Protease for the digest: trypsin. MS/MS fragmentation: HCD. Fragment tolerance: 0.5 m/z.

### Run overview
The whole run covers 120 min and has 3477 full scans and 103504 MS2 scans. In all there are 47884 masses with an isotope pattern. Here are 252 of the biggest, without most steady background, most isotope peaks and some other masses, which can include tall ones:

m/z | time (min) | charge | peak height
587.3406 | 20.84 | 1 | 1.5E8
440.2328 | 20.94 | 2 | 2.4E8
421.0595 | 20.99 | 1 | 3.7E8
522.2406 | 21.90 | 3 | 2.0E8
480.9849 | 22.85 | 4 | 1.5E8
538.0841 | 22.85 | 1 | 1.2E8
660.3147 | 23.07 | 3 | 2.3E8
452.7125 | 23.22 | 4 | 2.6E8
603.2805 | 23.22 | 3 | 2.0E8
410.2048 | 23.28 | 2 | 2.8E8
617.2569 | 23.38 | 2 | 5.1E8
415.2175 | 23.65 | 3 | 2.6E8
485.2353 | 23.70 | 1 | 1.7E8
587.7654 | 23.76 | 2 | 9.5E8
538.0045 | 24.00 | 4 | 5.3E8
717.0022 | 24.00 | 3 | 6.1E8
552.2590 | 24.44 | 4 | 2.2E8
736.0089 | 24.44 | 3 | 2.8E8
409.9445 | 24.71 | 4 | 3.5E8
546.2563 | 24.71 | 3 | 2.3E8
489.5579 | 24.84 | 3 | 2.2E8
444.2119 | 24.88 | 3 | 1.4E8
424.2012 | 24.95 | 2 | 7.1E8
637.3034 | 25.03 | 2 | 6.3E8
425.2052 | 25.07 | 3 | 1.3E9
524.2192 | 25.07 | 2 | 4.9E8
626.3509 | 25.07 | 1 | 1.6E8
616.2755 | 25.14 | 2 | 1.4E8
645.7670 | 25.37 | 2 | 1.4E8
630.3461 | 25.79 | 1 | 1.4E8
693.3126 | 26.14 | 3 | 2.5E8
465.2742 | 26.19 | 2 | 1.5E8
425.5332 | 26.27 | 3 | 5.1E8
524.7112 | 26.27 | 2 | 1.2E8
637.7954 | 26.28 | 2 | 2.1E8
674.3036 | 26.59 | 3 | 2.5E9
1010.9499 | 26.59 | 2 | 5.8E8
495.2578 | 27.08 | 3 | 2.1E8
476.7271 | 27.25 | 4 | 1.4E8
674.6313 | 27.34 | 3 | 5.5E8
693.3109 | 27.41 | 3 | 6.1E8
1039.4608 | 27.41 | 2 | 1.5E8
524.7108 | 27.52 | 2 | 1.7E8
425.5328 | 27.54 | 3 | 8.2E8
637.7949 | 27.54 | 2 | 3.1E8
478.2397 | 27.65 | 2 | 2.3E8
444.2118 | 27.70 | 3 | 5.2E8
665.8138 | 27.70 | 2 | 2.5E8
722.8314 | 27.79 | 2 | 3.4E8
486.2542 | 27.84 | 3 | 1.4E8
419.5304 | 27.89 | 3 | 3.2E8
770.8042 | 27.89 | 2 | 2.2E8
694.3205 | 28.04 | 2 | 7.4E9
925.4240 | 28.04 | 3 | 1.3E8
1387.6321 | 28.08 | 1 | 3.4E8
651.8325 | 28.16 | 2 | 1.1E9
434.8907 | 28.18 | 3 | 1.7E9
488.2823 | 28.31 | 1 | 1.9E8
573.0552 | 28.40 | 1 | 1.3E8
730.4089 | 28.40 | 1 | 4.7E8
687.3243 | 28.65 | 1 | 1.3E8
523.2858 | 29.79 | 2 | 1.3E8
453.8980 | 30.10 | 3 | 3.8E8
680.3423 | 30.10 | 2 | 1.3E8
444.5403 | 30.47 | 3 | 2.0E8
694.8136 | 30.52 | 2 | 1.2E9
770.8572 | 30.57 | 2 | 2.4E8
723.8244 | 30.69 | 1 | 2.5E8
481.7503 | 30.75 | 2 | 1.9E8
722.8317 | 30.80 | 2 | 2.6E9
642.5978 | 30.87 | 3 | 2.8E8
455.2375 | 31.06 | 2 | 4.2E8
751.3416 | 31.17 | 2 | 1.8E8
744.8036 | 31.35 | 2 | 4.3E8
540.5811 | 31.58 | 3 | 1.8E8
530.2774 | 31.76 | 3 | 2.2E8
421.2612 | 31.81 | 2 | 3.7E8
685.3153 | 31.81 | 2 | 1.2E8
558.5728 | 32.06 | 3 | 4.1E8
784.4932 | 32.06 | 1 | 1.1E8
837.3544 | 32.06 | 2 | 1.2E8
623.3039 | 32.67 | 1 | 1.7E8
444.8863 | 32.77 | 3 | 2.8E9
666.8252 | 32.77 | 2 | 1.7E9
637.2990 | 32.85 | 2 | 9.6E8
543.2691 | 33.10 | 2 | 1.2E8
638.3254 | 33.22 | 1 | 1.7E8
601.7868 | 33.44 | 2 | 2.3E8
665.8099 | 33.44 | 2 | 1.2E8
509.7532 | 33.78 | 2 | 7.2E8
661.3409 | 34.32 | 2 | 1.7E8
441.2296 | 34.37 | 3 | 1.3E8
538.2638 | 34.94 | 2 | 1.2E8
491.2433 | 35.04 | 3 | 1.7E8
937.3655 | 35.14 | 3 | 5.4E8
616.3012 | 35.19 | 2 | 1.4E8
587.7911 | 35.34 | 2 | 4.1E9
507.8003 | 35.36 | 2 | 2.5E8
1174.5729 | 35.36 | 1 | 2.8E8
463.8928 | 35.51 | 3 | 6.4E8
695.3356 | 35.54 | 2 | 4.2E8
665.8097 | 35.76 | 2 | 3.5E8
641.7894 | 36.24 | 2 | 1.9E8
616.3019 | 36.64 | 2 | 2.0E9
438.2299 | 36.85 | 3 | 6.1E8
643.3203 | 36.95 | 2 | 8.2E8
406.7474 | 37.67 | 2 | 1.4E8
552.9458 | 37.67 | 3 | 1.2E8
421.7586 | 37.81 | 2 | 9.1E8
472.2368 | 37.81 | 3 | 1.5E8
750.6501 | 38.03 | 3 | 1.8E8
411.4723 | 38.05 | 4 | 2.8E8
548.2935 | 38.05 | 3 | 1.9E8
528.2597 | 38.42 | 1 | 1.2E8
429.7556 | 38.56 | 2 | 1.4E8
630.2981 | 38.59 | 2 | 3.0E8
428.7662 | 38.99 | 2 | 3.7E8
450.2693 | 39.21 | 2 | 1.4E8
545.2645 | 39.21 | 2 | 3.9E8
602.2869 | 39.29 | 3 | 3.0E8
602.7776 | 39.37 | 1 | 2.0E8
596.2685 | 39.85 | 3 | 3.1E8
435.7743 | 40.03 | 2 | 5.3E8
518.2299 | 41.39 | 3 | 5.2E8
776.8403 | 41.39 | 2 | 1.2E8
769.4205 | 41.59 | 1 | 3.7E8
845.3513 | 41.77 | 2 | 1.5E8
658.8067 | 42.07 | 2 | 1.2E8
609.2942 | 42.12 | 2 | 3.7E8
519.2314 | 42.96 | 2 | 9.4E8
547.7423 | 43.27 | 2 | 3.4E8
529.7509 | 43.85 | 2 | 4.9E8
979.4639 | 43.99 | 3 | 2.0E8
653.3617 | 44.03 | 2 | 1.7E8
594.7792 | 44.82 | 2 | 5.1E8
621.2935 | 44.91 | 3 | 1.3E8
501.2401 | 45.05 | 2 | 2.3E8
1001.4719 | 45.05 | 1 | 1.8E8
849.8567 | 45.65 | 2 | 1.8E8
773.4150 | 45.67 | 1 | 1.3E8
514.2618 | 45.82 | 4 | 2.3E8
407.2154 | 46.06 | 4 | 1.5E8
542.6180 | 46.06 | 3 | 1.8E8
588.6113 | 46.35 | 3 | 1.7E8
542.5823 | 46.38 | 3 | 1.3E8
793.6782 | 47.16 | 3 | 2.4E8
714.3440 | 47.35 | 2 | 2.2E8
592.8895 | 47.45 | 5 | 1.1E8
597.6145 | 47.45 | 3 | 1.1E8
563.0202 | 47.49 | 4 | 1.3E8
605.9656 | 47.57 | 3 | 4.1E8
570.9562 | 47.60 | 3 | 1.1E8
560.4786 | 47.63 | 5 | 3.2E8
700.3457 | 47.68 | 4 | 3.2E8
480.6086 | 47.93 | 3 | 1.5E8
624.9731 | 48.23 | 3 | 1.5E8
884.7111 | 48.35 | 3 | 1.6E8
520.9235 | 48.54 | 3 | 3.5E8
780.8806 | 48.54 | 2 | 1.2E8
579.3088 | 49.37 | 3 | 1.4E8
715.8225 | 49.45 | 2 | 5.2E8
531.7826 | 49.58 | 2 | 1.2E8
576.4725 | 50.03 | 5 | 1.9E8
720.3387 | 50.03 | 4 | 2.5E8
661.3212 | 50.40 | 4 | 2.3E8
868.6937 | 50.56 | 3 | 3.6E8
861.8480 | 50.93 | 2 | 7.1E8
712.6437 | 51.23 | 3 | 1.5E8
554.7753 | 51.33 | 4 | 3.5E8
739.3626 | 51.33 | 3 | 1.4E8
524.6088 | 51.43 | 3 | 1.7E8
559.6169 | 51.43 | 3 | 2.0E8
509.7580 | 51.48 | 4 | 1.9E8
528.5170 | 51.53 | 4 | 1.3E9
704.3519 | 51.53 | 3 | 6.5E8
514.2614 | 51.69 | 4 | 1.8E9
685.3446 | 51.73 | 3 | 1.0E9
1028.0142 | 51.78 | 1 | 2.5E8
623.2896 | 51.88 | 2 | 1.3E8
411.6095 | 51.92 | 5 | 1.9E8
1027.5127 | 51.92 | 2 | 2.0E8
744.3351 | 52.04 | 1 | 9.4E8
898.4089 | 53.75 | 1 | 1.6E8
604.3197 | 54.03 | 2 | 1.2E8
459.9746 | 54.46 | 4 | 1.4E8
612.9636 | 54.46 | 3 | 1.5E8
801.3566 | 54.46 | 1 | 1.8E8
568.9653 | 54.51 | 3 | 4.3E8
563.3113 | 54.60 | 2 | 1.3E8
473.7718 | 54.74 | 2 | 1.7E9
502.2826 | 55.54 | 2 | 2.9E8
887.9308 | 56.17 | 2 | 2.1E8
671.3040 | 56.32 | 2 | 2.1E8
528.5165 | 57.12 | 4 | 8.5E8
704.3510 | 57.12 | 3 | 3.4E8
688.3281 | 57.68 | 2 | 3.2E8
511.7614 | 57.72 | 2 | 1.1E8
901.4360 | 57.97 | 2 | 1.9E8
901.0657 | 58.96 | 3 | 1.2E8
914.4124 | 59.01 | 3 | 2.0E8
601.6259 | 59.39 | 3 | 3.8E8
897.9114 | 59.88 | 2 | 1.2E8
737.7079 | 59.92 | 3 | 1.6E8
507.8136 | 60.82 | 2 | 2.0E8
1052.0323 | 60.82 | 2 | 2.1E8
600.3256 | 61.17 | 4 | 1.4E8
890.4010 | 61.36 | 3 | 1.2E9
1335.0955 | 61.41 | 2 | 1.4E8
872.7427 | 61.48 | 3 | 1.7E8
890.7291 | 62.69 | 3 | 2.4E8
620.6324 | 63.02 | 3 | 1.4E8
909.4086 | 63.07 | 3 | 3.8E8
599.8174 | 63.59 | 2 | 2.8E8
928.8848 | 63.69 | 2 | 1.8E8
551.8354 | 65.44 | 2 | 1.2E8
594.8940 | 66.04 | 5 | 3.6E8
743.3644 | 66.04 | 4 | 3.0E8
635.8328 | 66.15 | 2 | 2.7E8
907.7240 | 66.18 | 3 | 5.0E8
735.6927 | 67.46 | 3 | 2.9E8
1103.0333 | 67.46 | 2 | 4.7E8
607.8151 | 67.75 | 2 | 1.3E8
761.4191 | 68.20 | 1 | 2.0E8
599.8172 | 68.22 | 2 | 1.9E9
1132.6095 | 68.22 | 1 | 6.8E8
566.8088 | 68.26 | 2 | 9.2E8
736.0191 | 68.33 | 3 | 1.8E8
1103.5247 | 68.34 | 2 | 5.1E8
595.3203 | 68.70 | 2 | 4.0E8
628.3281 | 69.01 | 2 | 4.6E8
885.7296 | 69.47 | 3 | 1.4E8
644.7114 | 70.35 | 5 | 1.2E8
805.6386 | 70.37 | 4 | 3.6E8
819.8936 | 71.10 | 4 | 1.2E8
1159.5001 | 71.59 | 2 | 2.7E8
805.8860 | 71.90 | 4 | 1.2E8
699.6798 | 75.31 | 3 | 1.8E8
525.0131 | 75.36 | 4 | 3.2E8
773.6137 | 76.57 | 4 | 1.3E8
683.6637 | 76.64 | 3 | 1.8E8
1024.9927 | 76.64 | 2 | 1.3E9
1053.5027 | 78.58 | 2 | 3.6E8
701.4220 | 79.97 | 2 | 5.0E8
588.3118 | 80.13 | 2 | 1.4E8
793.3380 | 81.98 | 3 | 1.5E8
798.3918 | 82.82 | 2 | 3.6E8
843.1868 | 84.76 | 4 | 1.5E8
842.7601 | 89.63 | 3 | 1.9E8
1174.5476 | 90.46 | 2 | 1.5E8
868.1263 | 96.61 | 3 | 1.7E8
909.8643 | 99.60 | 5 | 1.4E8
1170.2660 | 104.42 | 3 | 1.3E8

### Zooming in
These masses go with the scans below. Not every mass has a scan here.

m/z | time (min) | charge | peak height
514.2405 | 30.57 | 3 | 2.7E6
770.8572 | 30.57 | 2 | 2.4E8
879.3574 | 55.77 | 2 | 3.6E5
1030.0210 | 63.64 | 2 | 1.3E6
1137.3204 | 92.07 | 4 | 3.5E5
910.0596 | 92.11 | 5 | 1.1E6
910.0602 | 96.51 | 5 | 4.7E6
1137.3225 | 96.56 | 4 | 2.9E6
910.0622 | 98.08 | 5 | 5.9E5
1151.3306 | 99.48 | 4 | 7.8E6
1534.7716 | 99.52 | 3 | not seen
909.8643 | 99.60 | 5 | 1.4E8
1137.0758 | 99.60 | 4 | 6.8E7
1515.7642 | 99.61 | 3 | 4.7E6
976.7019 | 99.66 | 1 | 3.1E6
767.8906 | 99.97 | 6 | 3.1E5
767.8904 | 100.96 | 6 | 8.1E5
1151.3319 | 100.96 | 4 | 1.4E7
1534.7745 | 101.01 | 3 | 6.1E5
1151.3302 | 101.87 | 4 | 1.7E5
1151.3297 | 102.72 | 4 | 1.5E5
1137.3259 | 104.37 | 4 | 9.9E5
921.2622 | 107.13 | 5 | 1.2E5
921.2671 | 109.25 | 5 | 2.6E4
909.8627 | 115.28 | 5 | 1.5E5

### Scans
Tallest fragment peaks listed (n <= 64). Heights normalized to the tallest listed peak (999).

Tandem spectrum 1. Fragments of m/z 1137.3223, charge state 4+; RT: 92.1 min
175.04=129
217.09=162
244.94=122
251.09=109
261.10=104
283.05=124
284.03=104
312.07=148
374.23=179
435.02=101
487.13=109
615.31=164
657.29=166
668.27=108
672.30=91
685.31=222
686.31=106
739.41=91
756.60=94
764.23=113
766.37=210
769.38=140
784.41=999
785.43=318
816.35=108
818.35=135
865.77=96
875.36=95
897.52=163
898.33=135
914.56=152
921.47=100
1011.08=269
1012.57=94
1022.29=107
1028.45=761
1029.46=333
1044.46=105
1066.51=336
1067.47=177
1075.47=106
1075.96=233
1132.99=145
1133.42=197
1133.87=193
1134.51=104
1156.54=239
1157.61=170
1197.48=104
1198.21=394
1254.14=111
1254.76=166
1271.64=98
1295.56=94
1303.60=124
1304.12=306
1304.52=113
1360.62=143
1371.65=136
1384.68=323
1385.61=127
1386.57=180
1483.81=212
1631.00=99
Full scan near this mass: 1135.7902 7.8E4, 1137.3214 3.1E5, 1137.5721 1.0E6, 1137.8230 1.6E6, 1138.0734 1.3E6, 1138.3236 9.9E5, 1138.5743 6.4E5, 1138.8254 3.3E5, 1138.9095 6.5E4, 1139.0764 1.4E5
Top candidate: LHTDAFVPGQPFELQFLVLEN[Deamidated]EYQVFVNNKPIC[Carbamidomethyl]QFAHR, more likely than not or LHTDAFVPGQPFELQFLVLENEYQVFVNN[Deamidated]KPIC[Carbamidomethyl]QFAHR, less likely or LHTDAFVPGQPFELQFLVLENEYQ[Deamidated]VFVNNKPIC[Carbamidomethyl]QFAHR, less likely
The site of the modification is ambiguous.
Matched peaks (best match): [(175.04, "y1"), (251.09, "b2"), (312.07, "y2"), (657.29, "a6"), (685.31, "b6"), (686.31, "b6 M+1"), (766.37, "b7-18"), (784.41, "b7"), (785.43, "b7 M+1"), (818.35, "y6"), (914.56, "b16^2"), (1011.08, "y16^2"), (1028.45, "y8"), (1029.46, "y8 M+1"), (1066.51, "b10"), (1067.47, "b10 M+1"), (1156.54, "y9"), (1157.61, "y9 M+1"), (1197.48, "y19^2"), (1254.14, "y20^2"), (1304.12, "y21^2"), (1360.62, "y22^2 or y34^3"), (1384.68, "y11"), (1385.61, "y11 M+1"), (1483.81, "y12")]

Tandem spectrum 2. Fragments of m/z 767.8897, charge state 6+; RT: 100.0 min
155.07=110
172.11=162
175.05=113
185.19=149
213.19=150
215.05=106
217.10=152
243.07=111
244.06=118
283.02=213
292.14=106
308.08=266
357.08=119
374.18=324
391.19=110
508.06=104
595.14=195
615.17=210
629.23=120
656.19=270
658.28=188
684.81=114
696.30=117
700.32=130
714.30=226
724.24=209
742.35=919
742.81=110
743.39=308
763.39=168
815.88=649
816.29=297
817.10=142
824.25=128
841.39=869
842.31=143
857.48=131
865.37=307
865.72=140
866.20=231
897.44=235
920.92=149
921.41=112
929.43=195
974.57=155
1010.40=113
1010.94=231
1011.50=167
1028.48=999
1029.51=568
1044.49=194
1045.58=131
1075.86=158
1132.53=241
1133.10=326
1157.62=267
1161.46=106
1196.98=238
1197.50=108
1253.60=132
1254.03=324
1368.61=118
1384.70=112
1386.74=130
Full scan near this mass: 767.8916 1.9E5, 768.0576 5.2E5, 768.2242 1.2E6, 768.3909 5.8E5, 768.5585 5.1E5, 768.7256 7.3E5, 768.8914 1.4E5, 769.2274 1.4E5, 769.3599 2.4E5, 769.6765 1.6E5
Top candidate: [Carbamidomethyl]-LHTDAFVPGQPFELQFLVLENEYQVFVNNKPIC[Carbamidomethyl]QFAHR, less likely or LH[Carbamidomethyl]TDAFVPGQPFELQFLVLENEYQVFVNNKPIC[Carbamidomethyl]QFAHR, less likely
The site of the modification is ambiguous.
Matched peaks (best match): [(155.07, "b2^2"), (175.05, "y1"), (308.08, "b2"), (391.19, "b3-18"), (595.14, "b5"), (658.28, "y5"), (714.30, "a6"), (724.24, "b6-18"), (742.35, "b6"), (815.88, "y13^2"), (841.39, "b7"), (842.31, "b7 M+1"), (865.37, "y14^2"), (929.43, "y15^2"), (1010.94, "y16^2"), (1028.48, "y8"), (1029.51, "y8 M+1"), (1132.53, "y18^2"), (1196.98, "y19^2"), (1254.03, "y20^2"), (1384.70, "y11")]

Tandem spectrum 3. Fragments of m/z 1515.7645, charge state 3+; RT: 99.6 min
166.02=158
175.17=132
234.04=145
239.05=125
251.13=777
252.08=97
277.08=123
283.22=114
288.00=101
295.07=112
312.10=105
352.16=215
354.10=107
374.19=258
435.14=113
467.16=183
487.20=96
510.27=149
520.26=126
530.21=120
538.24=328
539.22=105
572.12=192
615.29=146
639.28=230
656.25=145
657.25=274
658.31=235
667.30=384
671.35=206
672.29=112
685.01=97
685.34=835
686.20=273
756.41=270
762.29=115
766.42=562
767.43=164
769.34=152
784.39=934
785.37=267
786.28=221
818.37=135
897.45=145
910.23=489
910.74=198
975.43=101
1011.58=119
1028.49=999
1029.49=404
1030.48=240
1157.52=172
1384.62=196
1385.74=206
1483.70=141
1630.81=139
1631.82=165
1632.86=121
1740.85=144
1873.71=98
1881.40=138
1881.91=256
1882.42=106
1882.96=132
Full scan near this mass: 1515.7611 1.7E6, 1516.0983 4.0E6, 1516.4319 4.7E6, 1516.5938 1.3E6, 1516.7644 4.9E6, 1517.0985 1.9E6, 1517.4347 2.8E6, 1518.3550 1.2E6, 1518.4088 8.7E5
Top candidate: LHTDAFVPGQPFELQFLVLENEYQVFVNNKPIC[Carbamidomethyl]QFAHR, highly likely
Matched peaks: [(175.17, "y1"), (251.13, "b2"), (295.07, "y2-17"), (312.10, "y2"), (352.16, "b3"), (467.16, "b4"), (510.27, "a5"), (520.26, "b5-18"), (530.21, "y4"), (538.24, "b5"), (539.22, "b5 M+1"), (658.31, "y5"), (667.30, "b6-18"), (685.34, "b6"), (686.20, "b6 M+1"), (756.41, "a7"), (766.42, "b7-18"), (767.43, "b7-18 M+1"), (784.39, "b7"), (785.37, "b7 M+1"), (818.37, "y6"), (1028.49, "y8"), (1029.49, "y8 M+1"), (1384.62, "y11"), (1385.74, "y11 M+1"), (1483.70, "y12"), (1630.81, "y13"), (1631.82, "y13 M+1"), (1740.85, "y28^2"), (1881.91, "y31^2")]

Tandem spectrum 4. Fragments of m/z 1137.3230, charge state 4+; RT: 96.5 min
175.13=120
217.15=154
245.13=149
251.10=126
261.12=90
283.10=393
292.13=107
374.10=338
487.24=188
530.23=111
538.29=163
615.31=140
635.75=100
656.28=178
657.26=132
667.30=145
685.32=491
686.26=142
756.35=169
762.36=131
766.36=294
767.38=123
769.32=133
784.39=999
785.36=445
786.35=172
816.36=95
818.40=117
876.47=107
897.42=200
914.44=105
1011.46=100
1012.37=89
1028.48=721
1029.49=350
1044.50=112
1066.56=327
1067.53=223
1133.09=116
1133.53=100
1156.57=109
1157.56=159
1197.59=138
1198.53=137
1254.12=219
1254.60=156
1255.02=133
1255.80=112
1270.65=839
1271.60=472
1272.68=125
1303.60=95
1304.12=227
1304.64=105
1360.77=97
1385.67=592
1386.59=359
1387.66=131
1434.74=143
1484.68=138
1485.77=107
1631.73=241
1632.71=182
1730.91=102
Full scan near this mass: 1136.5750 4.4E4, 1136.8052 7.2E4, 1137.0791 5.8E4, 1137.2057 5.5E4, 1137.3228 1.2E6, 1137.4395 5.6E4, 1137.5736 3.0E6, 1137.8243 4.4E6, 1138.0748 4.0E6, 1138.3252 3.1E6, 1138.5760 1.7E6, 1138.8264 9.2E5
Against scan 3, the neutral mass is about 0.99 Da heavier. Shared peaks include that scan's b2, b5, b6, b7, y1, y4, y6 and y8.
Top candidate: LHTDAFVPGQPFELQFLVLENEYQVFVN[Deamidated]NKPIC[Carbamidomethyl]QFAHR, highly likely or LHTDAFVPGQPFELQFLVLENEYQVFVNN[Deamidated]KPIC[Carbamidomethyl]QFAHR, less likely
The site of the modification is ambiguous.
Matched peaks (best match): [(175.13, "y1"), (251.10, "b2"), (530.23, "y4"), (538.29, "b5"), (635.75, "y10^2"), (656.28, "b12^2"), (667.30, "b6-18"), (685.32, "b6"), (686.26, "b6 M+1"), (756.35, "a7"), (766.36, "b7-18"), (767.38, "b7-18 M+1"), (784.39, "b7"), (785.36, "b7 M+1"), (816.36, "y13^2"), (818.40, "y6"), (914.44, "y7-17 or b16^2"), (1011.46, "y8-17 or y16^2"), (1028.48, "y8"), (1029.49, "y8 M+1"), (1066.56, "b10"), (1067.53, "b10 M+1"), (1156.57, "y9"), (1197.59, "y19^2"), (1254.12, "y20^2 or b22-18^2"), (1270.65, "y10"), (1271.60, "y10 M+1"), (1304.12, "y21^2"), (1385.67, "y11"), (1386.59, "y11 M+1"), (1484.68, "y12"), (1485.77, "y12 M+1"), (1631.73, "y13"), (1632.71, "y13 M+1"), (1730.91, "y14")]

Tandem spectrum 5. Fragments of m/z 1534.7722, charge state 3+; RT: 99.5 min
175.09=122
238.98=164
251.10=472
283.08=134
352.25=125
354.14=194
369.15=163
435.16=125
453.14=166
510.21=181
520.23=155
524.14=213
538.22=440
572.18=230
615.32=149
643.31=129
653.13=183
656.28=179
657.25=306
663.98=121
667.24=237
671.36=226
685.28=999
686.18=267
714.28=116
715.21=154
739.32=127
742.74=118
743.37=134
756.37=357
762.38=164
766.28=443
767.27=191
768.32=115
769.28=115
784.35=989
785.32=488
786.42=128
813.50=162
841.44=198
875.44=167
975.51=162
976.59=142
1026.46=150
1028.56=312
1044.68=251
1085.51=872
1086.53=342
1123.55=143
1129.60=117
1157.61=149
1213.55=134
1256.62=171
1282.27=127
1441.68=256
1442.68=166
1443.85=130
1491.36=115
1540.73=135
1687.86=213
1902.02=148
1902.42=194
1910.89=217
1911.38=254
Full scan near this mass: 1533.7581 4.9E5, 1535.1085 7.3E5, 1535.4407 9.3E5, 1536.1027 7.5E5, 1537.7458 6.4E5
Top candidate: LHTDAFVPGQPFELQFLVLENEYQVFVNNKPIC[Carbamidomethyl]QFAH[Carbamidomethyl]R, about even
Matched peaks: [(175.09, "y1"), (251.10, "b2"), (352.25, "b3"), (369.15, "y2"), (510.21, "a5"), (520.23, "b5-18"), (538.22, "b5"), (656.28, "b12^2"), (657.25, "a6"), (667.24, "b6-18"), (685.28, "b6"), (686.18, "b6 M+1"), (715.21, "y5"), (756.37, "a7"), (766.28, "b7-18"), (767.27, "b7-18 M+1"), (784.35, "b7"), (785.32, "b7 M+1"), (875.44, "y6"), (1085.51, "y8"), (1086.53, "y8 M+1"), (1213.55, "y9"), (1282.27, "y20^2"), (1441.68, "y11"), (1442.68, "y11 M+1"), (1540.73, "y12"), (1687.86, "y13")]

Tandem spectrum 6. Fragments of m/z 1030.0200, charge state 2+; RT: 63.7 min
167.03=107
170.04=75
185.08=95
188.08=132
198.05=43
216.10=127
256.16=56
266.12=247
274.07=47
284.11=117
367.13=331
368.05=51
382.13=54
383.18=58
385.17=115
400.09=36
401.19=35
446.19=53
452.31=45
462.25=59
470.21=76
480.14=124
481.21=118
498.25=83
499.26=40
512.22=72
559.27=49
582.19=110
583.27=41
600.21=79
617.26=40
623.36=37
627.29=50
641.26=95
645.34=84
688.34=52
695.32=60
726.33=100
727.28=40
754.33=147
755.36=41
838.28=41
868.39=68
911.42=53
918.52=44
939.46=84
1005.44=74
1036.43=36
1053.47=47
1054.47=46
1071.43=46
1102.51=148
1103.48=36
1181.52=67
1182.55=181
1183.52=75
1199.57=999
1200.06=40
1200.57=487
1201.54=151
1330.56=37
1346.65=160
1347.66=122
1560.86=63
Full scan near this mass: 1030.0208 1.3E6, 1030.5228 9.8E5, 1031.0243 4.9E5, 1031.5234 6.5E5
Top candidate: [Carbamidomethyl]-SAPSVTLFPPSTEELNANK, more likely than not
Matched peaks: [(188.08, "a2"), (198.05, "b2-18"), (216.10, "b2"), (382.13, "b4-18"), (383.18, "b4-17"), (400.09, "b4"), (446.19, "y4"), (499.26, "b5"), (559.27, "y5"), (582.19, "b6-18"), (688.34, "y6"), (695.32, "b7-18"), (918.52, "y8"), (939.46, "b9-18"), (1005.44, "y9"), (1102.51, "y10"), (1103.48, "y10 M+1"), (1181.52, "y11-18"), (1182.55, "y11-17"), (1183.52, "y11-17 M+1"), (1199.57, "y11"), (1346.65, "y12"), (1347.66, "y12 M+1"), (1560.86, "y14")]

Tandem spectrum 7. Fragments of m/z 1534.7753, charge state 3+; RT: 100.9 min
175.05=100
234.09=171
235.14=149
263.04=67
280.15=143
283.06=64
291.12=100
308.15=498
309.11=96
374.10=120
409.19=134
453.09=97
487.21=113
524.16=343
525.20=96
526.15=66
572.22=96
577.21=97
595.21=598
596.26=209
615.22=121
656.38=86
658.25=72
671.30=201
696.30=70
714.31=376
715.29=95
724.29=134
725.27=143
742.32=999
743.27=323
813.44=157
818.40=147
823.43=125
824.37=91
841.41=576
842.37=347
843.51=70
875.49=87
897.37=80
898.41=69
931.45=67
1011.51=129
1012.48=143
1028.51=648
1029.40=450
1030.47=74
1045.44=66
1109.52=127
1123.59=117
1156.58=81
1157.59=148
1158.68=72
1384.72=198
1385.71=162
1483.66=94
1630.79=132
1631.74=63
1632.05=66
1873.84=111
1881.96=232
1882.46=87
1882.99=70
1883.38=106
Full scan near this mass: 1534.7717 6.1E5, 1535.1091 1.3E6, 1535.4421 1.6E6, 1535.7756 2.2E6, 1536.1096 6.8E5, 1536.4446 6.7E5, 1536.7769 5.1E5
Top candidate: [Carbamidomethyl]-LHTDAFVPGQPFELQFLVLENEYQVFVNNKPIC[Carbamidomethyl]QFAHR, less likely
Matched peaks: [(175.05, "y1"), (263.04, "b4^2"), (280.15, "a2"), (291.12, "b2-17"), (308.15, "b2"), (409.19, "b3"), (524.16, "b4"), (525.20, "b4 M+1"), (577.21, "b5-18"), (595.21, "b5"), (596.26, "b5 M+1"), (658.25, "y5"), (714.31, "a6"), (724.29, "b6-18"), (725.27, "b6-17"), (742.32, "b6"), (743.27, "b6 M+1"), (813.44, "a7"), (818.40, "y6"), (823.43, "b7-18"), (841.41, "b7"), (842.37, "b7 M+1"), (931.45, "y7"), (1028.51, "y8"), (1029.40, "y8 M+1"), (1123.59, "b10"), (1156.58, "y9"), (1384.72, "y11"), (1385.71, "y11 M+1"), (1483.66, "y12"), (1630.79, "y13"), (1631.74, "y13 M+1")]

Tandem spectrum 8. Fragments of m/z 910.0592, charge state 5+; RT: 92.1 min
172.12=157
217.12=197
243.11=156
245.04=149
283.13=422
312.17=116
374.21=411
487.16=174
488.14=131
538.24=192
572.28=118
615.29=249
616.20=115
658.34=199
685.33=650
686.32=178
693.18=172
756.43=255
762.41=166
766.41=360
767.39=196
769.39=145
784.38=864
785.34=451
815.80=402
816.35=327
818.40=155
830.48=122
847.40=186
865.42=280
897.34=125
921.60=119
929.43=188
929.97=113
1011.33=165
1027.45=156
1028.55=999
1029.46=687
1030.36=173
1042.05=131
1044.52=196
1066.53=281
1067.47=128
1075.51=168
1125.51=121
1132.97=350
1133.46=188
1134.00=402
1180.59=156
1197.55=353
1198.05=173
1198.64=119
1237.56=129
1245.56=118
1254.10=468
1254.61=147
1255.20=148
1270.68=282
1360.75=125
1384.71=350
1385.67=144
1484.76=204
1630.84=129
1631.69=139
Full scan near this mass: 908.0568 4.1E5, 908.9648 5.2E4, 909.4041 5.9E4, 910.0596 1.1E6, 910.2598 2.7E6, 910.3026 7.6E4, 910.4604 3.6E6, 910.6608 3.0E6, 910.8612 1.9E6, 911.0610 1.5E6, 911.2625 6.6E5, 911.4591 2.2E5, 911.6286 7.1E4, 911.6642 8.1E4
The same neutral mass as scan 4, at another charge, but 4 min earlier. A modification may sit on another residue here, which would move the fragments between the two sites. Recurring here: that scan's b5, b6, b7, b10, y6, y8, y10 and y19^2.
Top candidate: LHTDAFVPGQPFELQFLVLEN[Deamidated]EYQVFVNNKPIC[Carbamidomethyl]QFAHR, more likely than not or LHTDAFVPGQPFELQFLVLENEYQ[Deamidated]VFVNNKPIC[Carbamidomethyl]QFAHR, less likely or LHTDAFVPGQPFELQFLVLENEYQVFVN[Deamidated]NKPIC[Carbamidomethyl]QFAHR, less likely
The site of the modification is ambiguous.
Matched peaks (best match): [(312.17, "y2"), (538.24, "b5"), (658.34, "y5"), (685.33, "b6"), (686.32, "b6 M+1"), (756.43, "a7"), (766.41, "b7-18"), (767.39, "b7-18 M+1"), (784.38, "b7"), (785.34, "b7 M+1"), (815.80, "y13^2"), (818.40, "y6"), (865.42, "y14^2"), (929.43, "y15^2"), (1028.55, "y8"), (1029.46, "y8 M+1"), (1066.53, "b10"), (1067.47, "b10 M+1"), (1075.51, "y17^2"), (1197.55, "y19^2"), (1254.10, "y20^2"), (1270.68, "y10"), (1384.71, "y11"), (1385.67, "y11 M+1"), (1630.84, "y13"), (1631.69, "y13 M+1")]

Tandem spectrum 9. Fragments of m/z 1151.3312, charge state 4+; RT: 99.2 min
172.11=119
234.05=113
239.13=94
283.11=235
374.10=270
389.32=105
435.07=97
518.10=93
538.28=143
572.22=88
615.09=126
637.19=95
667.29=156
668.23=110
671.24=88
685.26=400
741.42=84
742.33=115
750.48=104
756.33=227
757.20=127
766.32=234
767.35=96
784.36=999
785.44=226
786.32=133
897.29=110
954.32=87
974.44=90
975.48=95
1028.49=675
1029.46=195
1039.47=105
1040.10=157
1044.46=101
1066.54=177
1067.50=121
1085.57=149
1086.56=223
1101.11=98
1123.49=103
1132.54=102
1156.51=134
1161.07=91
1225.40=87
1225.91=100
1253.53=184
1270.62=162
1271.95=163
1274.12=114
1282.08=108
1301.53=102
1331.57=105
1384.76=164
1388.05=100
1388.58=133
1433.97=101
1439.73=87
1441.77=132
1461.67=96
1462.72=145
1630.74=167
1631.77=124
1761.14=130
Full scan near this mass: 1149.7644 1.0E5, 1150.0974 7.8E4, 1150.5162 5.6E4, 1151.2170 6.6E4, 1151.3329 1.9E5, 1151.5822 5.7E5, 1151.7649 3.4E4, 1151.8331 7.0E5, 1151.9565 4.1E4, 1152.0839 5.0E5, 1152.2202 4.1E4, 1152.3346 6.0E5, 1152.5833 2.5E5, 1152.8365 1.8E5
Top candidate: LHTDAFVPGQPFELQFLVLE[Carbamidomethyl]NEYQVFVNNKPIC[Carbamidomethyl]QFAHR, less likely or LHTDAFVPGQPFELQFLVLENE[Carbamidomethyl]YQVFVNNKPIC[Carbamidomethyl]QFAHR, less likely
The site of the modification is ambiguous.
Matched peaks (best match): [(234.05, "b4^2 or b2-17"), (538.28, "b5"), (667.29, "b6-18"), (685.26, "b6"), (742.33, "y12^2"), (756.33, "a7"), (766.32, "b7-18"), (767.35, "b7-18 M+1"), (784.36, "b7"), (785.44, "b7 M+1"), (1028.49, "y8"), (1029.46, "y8 M+1"), (1066.54, "b10"), (1067.50, "b10 M+1"), (1132.54, "y18^2"), (1156.51, "y9"), (1161.07, "b20-18^2"), (1225.91, "y19^2"), (1270.62, "y10"), (1282.08, "y20^2"), (1331.57, "y21^2"), (1384.76, "y11"), (1388.58, "y22^2"), (1439.73, "b13"), (1461.67, "y23^2"), (1630.74, "y13"), (1631.77, "y13 M+1")]

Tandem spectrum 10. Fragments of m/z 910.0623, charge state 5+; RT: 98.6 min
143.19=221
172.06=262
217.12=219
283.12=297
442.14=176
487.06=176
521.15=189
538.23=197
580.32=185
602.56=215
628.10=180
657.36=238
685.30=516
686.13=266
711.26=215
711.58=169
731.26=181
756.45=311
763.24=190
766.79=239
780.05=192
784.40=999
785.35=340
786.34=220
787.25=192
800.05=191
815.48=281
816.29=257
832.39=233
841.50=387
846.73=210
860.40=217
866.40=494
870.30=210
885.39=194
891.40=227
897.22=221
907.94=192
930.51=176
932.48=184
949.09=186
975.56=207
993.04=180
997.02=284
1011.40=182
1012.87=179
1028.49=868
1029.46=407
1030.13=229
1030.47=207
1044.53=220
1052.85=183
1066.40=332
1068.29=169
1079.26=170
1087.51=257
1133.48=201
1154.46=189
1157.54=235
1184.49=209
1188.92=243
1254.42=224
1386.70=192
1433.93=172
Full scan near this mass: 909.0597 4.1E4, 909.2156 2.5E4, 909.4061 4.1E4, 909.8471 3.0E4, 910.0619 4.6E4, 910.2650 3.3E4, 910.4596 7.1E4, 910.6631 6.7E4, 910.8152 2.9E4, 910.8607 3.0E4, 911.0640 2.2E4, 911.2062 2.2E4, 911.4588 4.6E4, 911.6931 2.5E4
Top candidate: LHTDAFVPGQPFELQFLVLENEYQVFVNNKPIC[Carbamidomethyl]Q[Deamidated]FAHR, about even or LHTDAFVPGQPFELQFLVLENEYQVFVNN[Deamidated]KPIC[Carbamidomethyl]QFAHR, less likely or LHTDAFVPGQPFELQFLVLENEYQVFVN[Deamidated]NKPIC[Carbamidomethyl]QFAHR, less likely or LHTDAFVPGQPFELQFLVLENEYQVFVNNKPIC[Carbamidomethyl]QFAHR isolated at M+1, less likely
Matched peaks (best match): [(538.23, "b5"), (685.30, "b6"), (686.13, "b6 M+1"), (784.40, "b7"), (785.35, "b7 M+1"), (866.40, "y14^2"), (932.48, "y7"), (1029.46, "y8"), (1066.40, "b10"), (1157.54, "y9"), (1433.93, "y23^2")]

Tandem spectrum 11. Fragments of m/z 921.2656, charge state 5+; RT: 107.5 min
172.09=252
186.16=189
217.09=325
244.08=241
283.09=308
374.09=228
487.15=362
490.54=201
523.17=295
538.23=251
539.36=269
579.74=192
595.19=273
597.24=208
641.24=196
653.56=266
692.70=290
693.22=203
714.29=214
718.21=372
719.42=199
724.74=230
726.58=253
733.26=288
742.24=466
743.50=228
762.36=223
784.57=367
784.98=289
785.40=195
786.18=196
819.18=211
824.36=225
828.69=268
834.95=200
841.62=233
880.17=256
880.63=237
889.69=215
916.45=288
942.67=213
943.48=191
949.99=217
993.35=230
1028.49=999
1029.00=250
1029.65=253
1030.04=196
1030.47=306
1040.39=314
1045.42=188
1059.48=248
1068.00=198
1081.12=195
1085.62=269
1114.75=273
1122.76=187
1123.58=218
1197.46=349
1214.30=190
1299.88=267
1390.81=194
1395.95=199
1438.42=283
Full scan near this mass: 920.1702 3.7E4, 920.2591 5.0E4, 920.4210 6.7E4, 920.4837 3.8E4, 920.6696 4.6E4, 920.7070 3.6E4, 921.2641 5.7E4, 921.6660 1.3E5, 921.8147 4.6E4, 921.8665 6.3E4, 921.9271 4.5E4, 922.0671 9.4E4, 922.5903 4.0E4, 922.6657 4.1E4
Top candidate: LH[Carbamidomethyl]TDAFVPGQPFELQFLVLENEYQVFVNNKPIC[Carbamidomethyl]QFAHR, less likely or [Carbamidomethyl]-LHTDAFVPGQPFELQFLVLENEYQVFVNNKPIC[Carbamidomethyl]QFAHR, less likely
The site of the modification is ambiguous.
Matched peaks (best match): [(595.19, "b5"), (641.24, "y5-17"), (714.29, "a6"), (742.24, "b6"), (1028.49, "y8"), (1123.58, "b10"), (1197.46, "y19^2")]

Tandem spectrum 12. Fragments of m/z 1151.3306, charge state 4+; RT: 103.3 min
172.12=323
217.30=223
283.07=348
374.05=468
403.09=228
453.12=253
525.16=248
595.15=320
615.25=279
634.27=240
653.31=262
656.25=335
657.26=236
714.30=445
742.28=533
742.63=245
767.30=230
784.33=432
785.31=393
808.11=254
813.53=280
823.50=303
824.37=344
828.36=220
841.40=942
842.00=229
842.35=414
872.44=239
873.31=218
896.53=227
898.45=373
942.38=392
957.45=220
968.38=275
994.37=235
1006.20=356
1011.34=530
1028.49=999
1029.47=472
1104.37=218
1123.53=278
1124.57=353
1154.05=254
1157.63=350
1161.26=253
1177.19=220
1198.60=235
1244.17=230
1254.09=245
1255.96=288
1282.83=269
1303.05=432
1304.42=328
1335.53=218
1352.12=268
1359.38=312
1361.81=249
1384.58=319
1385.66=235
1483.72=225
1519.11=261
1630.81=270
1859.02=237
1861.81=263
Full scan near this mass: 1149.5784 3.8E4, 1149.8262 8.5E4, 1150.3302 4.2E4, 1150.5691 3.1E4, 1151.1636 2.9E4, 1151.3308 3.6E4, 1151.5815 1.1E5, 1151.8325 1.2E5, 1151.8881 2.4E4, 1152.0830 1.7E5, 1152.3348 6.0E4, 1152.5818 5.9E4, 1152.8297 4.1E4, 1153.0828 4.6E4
Top candidate: LH[Carbamidomethyl]TDAFVPGQPFELQFLVLENEYQVFVNNKPIC[Carbamidomethyl]QFAHR, less likely or [Carbamidomethyl]-LHTDAFVPGQPFELQFLVLENEYQVFVNNKPIC[Carbamidomethyl]QFAHR, less likely or LHTD[Carbamidomethyl]AFVPGQPFELQFLVLENEYQVFVNNKPIC[Carbamidomethyl]QFAHR, less likely
The site of the modification is ambiguous.
Matched peaks (best match): [(595.15, "b5"), (714.30, "a6"), (742.28, "b6"), (742.63, "y12^2"), (841.40, "b7"), (1028.49, "y8"), (1029.47, "y8 M+1"), (1123.53, "b10"), (1161.26, "b20-18^2"), (1254.09, "y20^2"), (1282.83, "b22-18^2"), (1303.05, "y21^2"), (1359.38, "y22^2"), (1384.58, "y11"), (1385.66, "y11 M+1"), (1483.72, "y12"), (1630.81, "y13")]

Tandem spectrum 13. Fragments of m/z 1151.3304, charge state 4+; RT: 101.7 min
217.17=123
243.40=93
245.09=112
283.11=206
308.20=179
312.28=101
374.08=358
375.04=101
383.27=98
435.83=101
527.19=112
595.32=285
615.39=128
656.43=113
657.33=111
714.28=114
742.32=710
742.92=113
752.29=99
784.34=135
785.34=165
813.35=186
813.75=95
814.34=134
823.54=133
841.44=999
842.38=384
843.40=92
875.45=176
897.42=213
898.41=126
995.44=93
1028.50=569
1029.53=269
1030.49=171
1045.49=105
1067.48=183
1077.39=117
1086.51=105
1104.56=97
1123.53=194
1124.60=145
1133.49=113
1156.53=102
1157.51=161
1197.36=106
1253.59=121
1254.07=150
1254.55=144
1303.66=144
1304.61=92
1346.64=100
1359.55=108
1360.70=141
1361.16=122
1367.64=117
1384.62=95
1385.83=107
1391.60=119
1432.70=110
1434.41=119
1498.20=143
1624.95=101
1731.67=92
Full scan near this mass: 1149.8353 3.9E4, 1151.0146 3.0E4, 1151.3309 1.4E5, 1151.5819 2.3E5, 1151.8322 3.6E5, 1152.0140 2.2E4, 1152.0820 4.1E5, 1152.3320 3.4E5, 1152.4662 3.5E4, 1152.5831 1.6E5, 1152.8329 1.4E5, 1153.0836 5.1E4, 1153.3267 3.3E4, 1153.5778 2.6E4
Top candidate: LH[Carbamidomethyl]TDAFVPGQPFELQFLVLENEYQVFVNNKPIC[Carbamidomethyl]QFAHR, less likely or [Carbamidomethyl]-LHTDAFVPGQPFELQFLVLENEYQVFVNNKPIC[Carbamidomethyl]QFAHR, less likely
The site of the modification is ambiguous.
Matched peaks (best match): [(308.20, "b2"), (312.28, "y2"), (383.27, "y3"), (595.32, "b5"), (742.32, "b6"), (841.44, "b7"), (842.38, "b7 M+1"), (995.44, "b9"), (1028.50, "y8"), (1029.53, "y8 M+1"), (1123.53, "b10"), (1124.60, "b10 M+1"), (1156.53, "y9"), (1197.36, "y19^2"), (1253.59, "y20^2 or y10-17"), (1360.70, "y34^3"), (1367.64, "b12"), (1384.62, "y11")]

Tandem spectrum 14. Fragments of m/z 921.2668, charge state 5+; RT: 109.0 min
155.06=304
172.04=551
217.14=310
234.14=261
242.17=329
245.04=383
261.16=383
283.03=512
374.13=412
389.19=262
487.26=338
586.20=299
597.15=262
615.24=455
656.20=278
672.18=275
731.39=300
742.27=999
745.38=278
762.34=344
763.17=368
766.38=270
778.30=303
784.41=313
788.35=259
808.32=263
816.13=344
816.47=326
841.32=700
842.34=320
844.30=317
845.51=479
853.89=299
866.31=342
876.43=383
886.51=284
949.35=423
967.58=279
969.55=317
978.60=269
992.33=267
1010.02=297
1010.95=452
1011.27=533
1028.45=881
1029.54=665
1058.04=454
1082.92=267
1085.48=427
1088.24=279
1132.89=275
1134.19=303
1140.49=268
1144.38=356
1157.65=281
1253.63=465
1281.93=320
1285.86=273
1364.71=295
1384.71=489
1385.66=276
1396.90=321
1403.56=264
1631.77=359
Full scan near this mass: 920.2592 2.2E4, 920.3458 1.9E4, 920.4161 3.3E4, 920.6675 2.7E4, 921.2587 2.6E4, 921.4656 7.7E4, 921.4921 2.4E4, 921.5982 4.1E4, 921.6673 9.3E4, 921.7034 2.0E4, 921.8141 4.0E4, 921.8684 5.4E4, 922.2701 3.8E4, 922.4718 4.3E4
Top candidate: LH[Carbamidomethyl]TDAFVPGQPFELQFLVLENEYQVFVNNKPIC[Carbamidomethyl]QFAHR, less likely or LHTD[Carbamidomethyl]AFVPGQPFELQFLVLENEYQVFVNNKPIC[Carbamidomethyl]QFAHR, less likely or [Carbamidomethyl]-LHTDAFVPGQPFELQFLVLENEYQVFVNNKPIC[Carbamidomethyl]QFAHR, less likely
The site of the modification is ambiguous.
Matched peaks (best match): [(742.27, "b6"), (816.13, "y13^2"), (841.32, "b7"), (842.34, "b7 M+1"), (967.58, "a9"), (1010.95, "y16^2"), (1028.45, "y8"), (1029.54, "y8 M+1"), (1132.89, "y18^2"), (1253.63, "y20^2"), (1384.71, "y11"), (1385.66, "y11 M+1")]

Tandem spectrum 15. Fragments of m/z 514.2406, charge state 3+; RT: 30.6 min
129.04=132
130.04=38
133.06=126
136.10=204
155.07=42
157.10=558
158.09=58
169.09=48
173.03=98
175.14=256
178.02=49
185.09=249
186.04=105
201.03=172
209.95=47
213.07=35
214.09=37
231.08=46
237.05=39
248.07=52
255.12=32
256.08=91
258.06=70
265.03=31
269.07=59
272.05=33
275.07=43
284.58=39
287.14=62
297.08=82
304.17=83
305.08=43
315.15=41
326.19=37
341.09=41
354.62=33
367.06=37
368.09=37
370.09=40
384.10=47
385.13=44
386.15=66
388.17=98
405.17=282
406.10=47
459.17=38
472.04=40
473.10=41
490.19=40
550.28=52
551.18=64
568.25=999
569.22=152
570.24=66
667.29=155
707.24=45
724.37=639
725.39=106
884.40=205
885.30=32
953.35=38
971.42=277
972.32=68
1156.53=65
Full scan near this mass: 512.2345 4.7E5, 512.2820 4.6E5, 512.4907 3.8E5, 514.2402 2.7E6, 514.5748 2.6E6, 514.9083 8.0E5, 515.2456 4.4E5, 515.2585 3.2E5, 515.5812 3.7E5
Top candidate: ALAEGQSC[Carbamidomethyl]GVYTER, almost certain
Matched peaks: [(136.10, "immonium Y"), (157.10, "a2 or y1-18"), (175.14, "y1"), (185.09, "b2"), (256.08, "b3"), (284.58, "y4^2"), (287.14, "y2-17"), (304.17, "y2"), (388.17, "y3-17"), (405.17, "y3"), (406.10, "y3 M+1"), (551.18, "y4-17"), (568.25, "y4"), (569.22, "y4 M+1"), (667.29, "y5"), (724.37, "y6"), (725.39, "y6 M+1"), (884.40, "y7"), (885.30, "y7 M+1"), (953.35, "y8-18"), (971.42, "y8"), (972.32, "y8 M+1"), (1156.53, "y10")]

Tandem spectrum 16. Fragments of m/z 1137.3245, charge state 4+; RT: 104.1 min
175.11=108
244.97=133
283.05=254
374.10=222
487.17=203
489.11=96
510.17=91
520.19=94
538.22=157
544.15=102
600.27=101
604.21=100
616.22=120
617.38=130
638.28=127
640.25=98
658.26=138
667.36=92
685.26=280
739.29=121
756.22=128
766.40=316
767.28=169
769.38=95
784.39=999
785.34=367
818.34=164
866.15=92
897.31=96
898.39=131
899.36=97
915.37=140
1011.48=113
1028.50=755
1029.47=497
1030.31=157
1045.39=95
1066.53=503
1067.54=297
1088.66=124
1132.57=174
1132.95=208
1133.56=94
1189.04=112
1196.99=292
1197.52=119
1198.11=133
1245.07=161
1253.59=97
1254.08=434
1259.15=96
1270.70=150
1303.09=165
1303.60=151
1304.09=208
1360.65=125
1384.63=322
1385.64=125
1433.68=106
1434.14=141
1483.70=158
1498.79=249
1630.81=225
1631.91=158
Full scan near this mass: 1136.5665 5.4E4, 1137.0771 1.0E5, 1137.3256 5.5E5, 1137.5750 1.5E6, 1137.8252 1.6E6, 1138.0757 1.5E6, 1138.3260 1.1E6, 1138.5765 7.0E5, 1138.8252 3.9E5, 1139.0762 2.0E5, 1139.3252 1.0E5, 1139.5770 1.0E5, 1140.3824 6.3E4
Same precursor as scan 4, but 8 min later. Shared peaks include that scan's b10, y1, y6, y8, y10, y11, y19^2 and y21^2.
Top candidate: LHTDAFVPGQPFELQFLVLENEYQVFVN[Deamidated]NKPIC[Carbamidomethyl]QFAHR, about even or LHTDAFVPGQPFELQFLVLENEYQ[Deamidated]VFVNNKPIC[Carbamidomethyl]QFAHR, less likely or LHTDAFVPGQPFELQFLVLEN[Deamidated]EYQVFVNNKPIC[Carbamidomethyl]QFAHR, less likely
The site of the modification is ambiguous.
Matched peaks (best match): [(175.11, "y1"), (520.19, "b5-18"), (538.22, "b5"), (640.25, "y5-18"), (658.26, "y5"), (667.36, "b6-18"), (685.26, "b6"), (766.40, "b7-18"), (767.28, "b7-18 M+1"), (784.39, "b7"), (785.34, "b7 M+1"), (818.34, "y6"), (866.15, "y14^2"), (1011.48, "y8-17 or y16^2"), (1028.50, "y8"), (1029.47, "y8 M+1"), (1066.53, "b10"), (1067.54, "b10 M+1"), (1197.52, "y19^2"), (1245.07, "y20-18^2"), (1253.59, "y10-17"), (1254.08, "y20^2"), (1270.70, "y10"), (1304.09, "y21^2"), (1360.65, "y22^2 or y34^3"), (1385.64, "y11"), (1434.14, "y23^2")]

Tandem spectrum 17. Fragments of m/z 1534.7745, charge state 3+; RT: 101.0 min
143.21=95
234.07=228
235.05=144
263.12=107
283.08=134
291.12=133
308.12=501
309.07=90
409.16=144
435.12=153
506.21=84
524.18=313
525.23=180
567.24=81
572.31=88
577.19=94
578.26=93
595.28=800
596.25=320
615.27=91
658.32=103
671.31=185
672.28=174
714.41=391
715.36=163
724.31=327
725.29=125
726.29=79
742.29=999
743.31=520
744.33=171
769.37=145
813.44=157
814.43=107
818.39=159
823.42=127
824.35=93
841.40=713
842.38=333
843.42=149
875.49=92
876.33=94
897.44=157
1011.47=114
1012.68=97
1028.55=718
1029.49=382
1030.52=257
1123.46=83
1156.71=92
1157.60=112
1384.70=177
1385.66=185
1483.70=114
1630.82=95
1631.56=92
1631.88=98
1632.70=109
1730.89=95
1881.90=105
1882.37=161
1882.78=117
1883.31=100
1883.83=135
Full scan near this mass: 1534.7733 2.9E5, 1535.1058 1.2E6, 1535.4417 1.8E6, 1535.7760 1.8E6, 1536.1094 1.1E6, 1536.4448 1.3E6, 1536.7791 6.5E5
Top candidate: [Carbamidomethyl]-LHTDAFVPGQPFELQFLVLENEYQVFVNNKPIC[Carbamidomethyl]QFAHR, less likely
Matched peaks: [(263.12, "b4^2"), (308.12, "b2"), (409.16, "b3"), (506.21, "b4-18"), (524.18, "b4"), (567.24, "a5"), (577.19, "b5-18"), (595.28, "b5"), (596.25, "b5 M+1"), (658.32, "y5"), (724.31, "b6-18"), (725.29, "b6-18 M+1"), (742.29, "b6"), (743.31, "b6 M+1"), (813.44, "a7"), (818.39, "y6"), (823.42, "b7-18"), (841.40, "b7"), (842.38, "b7 M+1"), (1011.47, "y8-17 or y16^2"), (1028.55, "y8"), (1029.49, "y8 M+1"), (1123.46, "b10"), (1156.71, "y9"), (1384.70, "y11"), (1385.66, "y11 M+1"), (1483.70, "y12"), (1630.82, "y13"), (1881.90, "y31^2")]

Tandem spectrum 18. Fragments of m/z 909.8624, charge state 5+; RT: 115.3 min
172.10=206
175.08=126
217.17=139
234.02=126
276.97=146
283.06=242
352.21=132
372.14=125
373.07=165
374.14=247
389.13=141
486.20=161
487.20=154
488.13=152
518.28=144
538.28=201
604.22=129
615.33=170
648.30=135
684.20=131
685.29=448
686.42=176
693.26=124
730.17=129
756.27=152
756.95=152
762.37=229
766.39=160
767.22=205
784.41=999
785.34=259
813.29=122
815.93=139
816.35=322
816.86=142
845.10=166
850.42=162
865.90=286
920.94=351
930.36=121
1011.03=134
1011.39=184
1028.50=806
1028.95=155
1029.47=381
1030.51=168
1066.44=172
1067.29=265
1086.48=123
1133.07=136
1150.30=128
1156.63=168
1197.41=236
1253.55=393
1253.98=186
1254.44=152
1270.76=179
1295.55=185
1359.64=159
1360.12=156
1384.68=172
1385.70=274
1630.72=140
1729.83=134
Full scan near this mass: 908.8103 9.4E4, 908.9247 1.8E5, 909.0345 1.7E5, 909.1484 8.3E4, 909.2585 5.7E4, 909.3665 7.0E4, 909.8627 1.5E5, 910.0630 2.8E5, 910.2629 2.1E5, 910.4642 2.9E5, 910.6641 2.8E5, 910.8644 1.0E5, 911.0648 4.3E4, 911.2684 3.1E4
The same neutral mass as scan 3, at another charge, but 16 min later. Shared peaks include scan 3's b3, b5, b6, b7, y1, y8, y11 and y13.
Top candidate: LHTDAFVPGQPFELQFLVLENEYQVFVNNKPIC[Carbamidomethyl]QFAHR, highly likely
Matched peaks: [(175.08, "y1"), (234.02, "b4^2"), (352.21, "b3"), (538.28, "b5"), (685.29, "b6"), (686.42, "b6 M+1"), (766.39, "b7-18"), (784.41, "b7"), (785.34, "b7 M+1"), (816.35, "y13^2"), (1011.03, "y16^2"), (1028.50, "y8"), (1066.44, "b10"), (1156.63, "y9"), (1197.41, "y19^2 or y29-18^3"), (1253.55, "y20^2"), (1270.76, "y10"), (1359.64, "y22^2"), (1384.68, "y11"), (1630.72, "y13"), (1729.83, "y14")]

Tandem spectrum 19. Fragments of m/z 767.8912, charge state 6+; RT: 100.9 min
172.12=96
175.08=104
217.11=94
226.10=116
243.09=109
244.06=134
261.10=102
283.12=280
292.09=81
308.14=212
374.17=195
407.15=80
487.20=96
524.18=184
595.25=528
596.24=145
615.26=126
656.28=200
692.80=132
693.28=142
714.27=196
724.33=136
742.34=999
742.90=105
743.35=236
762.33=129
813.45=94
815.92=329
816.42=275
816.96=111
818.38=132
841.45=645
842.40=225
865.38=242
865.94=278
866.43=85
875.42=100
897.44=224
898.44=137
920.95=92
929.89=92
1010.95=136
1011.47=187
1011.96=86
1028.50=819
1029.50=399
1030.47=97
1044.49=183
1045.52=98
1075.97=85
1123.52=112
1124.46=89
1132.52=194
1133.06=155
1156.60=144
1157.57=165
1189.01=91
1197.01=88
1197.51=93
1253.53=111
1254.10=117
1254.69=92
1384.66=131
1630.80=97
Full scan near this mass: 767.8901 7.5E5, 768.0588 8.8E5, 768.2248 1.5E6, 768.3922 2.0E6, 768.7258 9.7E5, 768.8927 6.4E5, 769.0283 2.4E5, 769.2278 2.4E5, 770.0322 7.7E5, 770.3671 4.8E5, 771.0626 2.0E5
Against scan 18, the neutral mass is about 57.03 Da heavier. Shared peaks include that scan's y1, y8, y9, y11, y13 and y13^2. Moved by the same mass: that scan's b5 to 595.25, b6 to 742.34, b7 to 841.45, b10 to 1123.52.
Top candidate: [Carbamidomethyl]-LHTDAFVPGQPFELQFLVLENEYQVFVNNKPIC[Carbamidomethyl]QFAHR, about even or LH[Carbamidomethyl]TDAFVPGQPFELQFLVLENEYQVFVNNKPIC[Carbamidomethyl]QFAHR, less likely
The site of the modification is ambiguous.
Matched peaks (best match): [(175.08, "y1"), (308.14, "b2"), (524.18, "b4"), (595.25, "b5"), (596.24, "b5 M+1"), (692.80, "y11^2"), (724.33, "b6-18"), (742.34, "b6"), (813.45, "a7"), (815.92, "y13^2"), (818.38, "y6"), (841.45, "b7"), (842.40, "b7 M+1"), (1011.47, "y8-17 or y16^2"), (1028.50, "y8"), (1029.50, "y8 M+1"), (1123.52, "b10"), (1124.46, "b10 M+1"), (1132.52, "y18^2"), (1156.60, "y9"), (1197.01, "y19^2"), (1254.10, "y20^2"), (1384.66, "y11"), (1630.80, "y13")]

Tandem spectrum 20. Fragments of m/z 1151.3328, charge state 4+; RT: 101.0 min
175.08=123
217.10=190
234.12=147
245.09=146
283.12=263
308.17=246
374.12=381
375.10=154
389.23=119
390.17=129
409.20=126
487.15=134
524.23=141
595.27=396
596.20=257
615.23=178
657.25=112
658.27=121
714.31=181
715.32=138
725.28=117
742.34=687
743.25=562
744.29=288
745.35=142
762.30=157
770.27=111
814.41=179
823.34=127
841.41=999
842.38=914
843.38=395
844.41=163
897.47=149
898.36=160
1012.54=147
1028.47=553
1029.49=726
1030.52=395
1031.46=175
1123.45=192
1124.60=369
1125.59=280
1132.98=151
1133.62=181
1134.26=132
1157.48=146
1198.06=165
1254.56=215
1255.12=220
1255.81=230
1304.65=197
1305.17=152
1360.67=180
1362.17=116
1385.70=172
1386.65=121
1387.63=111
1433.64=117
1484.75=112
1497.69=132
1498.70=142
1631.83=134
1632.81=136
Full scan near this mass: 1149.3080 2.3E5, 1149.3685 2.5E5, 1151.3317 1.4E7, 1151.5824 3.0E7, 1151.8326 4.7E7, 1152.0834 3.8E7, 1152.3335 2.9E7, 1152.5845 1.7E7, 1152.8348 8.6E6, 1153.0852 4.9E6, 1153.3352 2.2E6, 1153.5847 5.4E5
Top candidate: [Carbamidomethyl]-LHTDAFVPGQPFELQFLVLENEYQVFVNNKPIC[Carbamidomethyl]QFAHR, less likely or LH[Carbamidomethyl]TDAFVPGQPFELQFLVLENEYQVFVNNKPIC[Carbamidomethyl]QFAHR, less likely
The site of the modification is ambiguous.
Matched peaks (best match): [(175.08, "y1"), (308.17, "b2"), (409.20, "b3"), (524.23, "b4"), (595.27, "b5"), (658.27, "y5"), (714.31, "a6"), (742.34, "b6"), (823.34, "b7-18"), (841.41, "b7"), (1028.47, "y8"), (1123.45, "b10"), (1360.67, "y34^3"), (1433.64, "y23^2"), (1497.69, "y24^2")]

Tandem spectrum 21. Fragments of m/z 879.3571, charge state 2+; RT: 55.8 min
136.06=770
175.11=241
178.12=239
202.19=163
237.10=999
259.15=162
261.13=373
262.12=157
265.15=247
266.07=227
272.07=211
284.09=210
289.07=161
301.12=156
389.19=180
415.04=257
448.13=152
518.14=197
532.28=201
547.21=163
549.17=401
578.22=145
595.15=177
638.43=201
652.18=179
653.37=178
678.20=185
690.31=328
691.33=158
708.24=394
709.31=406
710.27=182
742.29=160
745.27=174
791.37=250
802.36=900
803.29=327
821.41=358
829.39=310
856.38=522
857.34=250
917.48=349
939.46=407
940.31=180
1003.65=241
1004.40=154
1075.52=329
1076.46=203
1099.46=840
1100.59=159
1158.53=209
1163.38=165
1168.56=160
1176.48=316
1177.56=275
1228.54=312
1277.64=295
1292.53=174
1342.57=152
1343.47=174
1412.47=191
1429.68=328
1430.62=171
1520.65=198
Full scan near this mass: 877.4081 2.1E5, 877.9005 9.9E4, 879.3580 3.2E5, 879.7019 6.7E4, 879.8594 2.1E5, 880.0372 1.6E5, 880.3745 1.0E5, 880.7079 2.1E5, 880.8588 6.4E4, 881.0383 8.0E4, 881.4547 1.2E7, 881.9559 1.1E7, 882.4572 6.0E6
Top candidate: TYSNEC[Carbamidomethyl]M[Oxidation]FC[Carbamidomethyl]FLNR, highly likely or TYSNEC[Carbamidomethyl]MYC[Carbamidomethyl]FLNR, less likely
Another sequence also explains some of the peaks.
Matched peaks (best match): [(136.06, "immonium Y"), (175.11, "y1"), (237.10, "a2"), (265.15, "b2"), (272.07, "y2-17"), (289.07, "y2"), (448.13, "b4-18"), (532.28, "y4-17"), (549.17, "y4"), (578.22, "b5-17"), (595.15, "b5"), (709.31, "y5"), (710.27, "y5 M+1"), (856.38, "y6"), (857.34, "y6 M+1"), (1003.65, "y7"), (1163.38, "y8"), (1292.53, "y9")]

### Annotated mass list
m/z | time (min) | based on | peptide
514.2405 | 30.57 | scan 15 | ALAEGQSC[Carbamidomethyl]GVYTER
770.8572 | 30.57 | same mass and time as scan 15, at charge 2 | ALAEGQSC[Carbamidomethyl]GVYTER
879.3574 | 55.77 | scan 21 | TYSNEC[Carbamidomethyl]M[Oxidation]FC[Carbamidomethyl]FLNR
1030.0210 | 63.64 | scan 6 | [Carbamidomethyl]-SAPSVTLFPPSTEELNANK (uncertain)
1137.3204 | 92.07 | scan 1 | LHTDAFVPGQPFELQFLVLEN[Deamidated]EYQVFVNNKPIC[Carbamidomethyl]QFAHR (site uncertain)
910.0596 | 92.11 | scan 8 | LHTDAFVPGQPFELQFLVLEN[Deamidated]EYQVFVNNKPIC[Carbamidomethyl]QFAHR (site uncertain)
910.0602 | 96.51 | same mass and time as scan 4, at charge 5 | LHTDAFVPGQPFELQFLVLENEYQVFVN[Deamidated]NKPIC[Carbamidomethyl]QFAHR (site uncertain)
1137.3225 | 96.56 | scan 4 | LHTDAFVPGQPFELQFLVLENEYQVFVN[Deamidated]NKPIC[Carbamidomethyl]QFAHR (site uncertain)
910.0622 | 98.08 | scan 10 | LHTDAFVPGQPFELQFLVLENEYQVFVNNKPIC[Carbamidomethyl]Q[Deamidated]FAHR (only a guess)
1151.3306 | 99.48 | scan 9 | LHTDAFVPGQPFELQFLVLE[Carbamidomethyl]NEYQVFVNNKPIC[Carbamidomethyl]QFAHR (only a guess)
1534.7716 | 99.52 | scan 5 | LHTDAFVPGQPFELQFLVLENEYQVFVNNKPIC[Carbamidomethyl]QFAH[Carbamidomethyl]R (only a guess)
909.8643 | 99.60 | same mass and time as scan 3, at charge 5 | LHTDAFVPGQPFELQFLVLENEYQVFVNNKPIC[Carbamidomethyl]QFAHR
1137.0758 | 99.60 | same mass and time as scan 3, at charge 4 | LHTDAFVPGQPFELQFLVLENEYQVFVNNKPIC[Carbamidomethyl]QFAHR
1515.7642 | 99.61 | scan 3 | LHTDAFVPGQPFELQFLVLENEYQVFVNNKPIC[Carbamidomethyl]QFAHR
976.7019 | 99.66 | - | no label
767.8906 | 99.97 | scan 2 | [Carbamidomethyl]-LHTDAFVPGQPFELQFLVLENEYQVFVNNKPIC[Carbamidomethyl]QFAHR (only a guess)
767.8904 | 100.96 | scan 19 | [Carbamidomethyl]-LHTDAFVPGQPFELQFLVLENEYQVFVNNKPIC[Carbamidomethyl]QFAHR (uncertain)
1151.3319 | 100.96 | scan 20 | [Carbamidomethyl]-LHTDAFVPGQPFELQFLVLENEYQVFVNNKPIC[Carbamidomethyl]QFAHR (only a guess)
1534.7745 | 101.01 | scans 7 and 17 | [Carbamidomethyl]-LHTDAFVPGQPFELQFLVLENEYQVFVNNKPIC[Carbamidomethyl]QFAHR (only a guess)
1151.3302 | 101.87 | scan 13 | LH[Carbamidomethyl]TDAFVPGQPFELQFLVLENEYQVFVNNKPIC[Carbamidomethyl]QFAHR (only a guess)
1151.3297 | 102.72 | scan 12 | LH[Carbamidomethyl]TDAFVPGQPFELQFLVLENEYQVFVNNKPIC[Carbamidomethyl]QFAHR (only a guess)
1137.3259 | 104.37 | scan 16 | LHTDAFVPGQPFELQFLVLENEYQVFVN[Deamidated]NKPIC[Carbamidomethyl]QFAHR (site uncertain)
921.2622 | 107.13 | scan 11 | LH[Carbamidomethyl]TDAFVPGQPFELQFLVLENEYQVFVNNKPIC[Carbamidomethyl]QFAHR (only a guess)
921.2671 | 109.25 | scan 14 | LH[Carbamidomethyl]TDAFVPGQPFELQFLVLENEYQVFVNNKPIC[Carbamidomethyl]QFAHR (only a guess)
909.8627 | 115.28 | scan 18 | LHTDAFVPGQPFELQFLVLENEYQVFVNNKPIC[Carbamidomethyl]QFAHR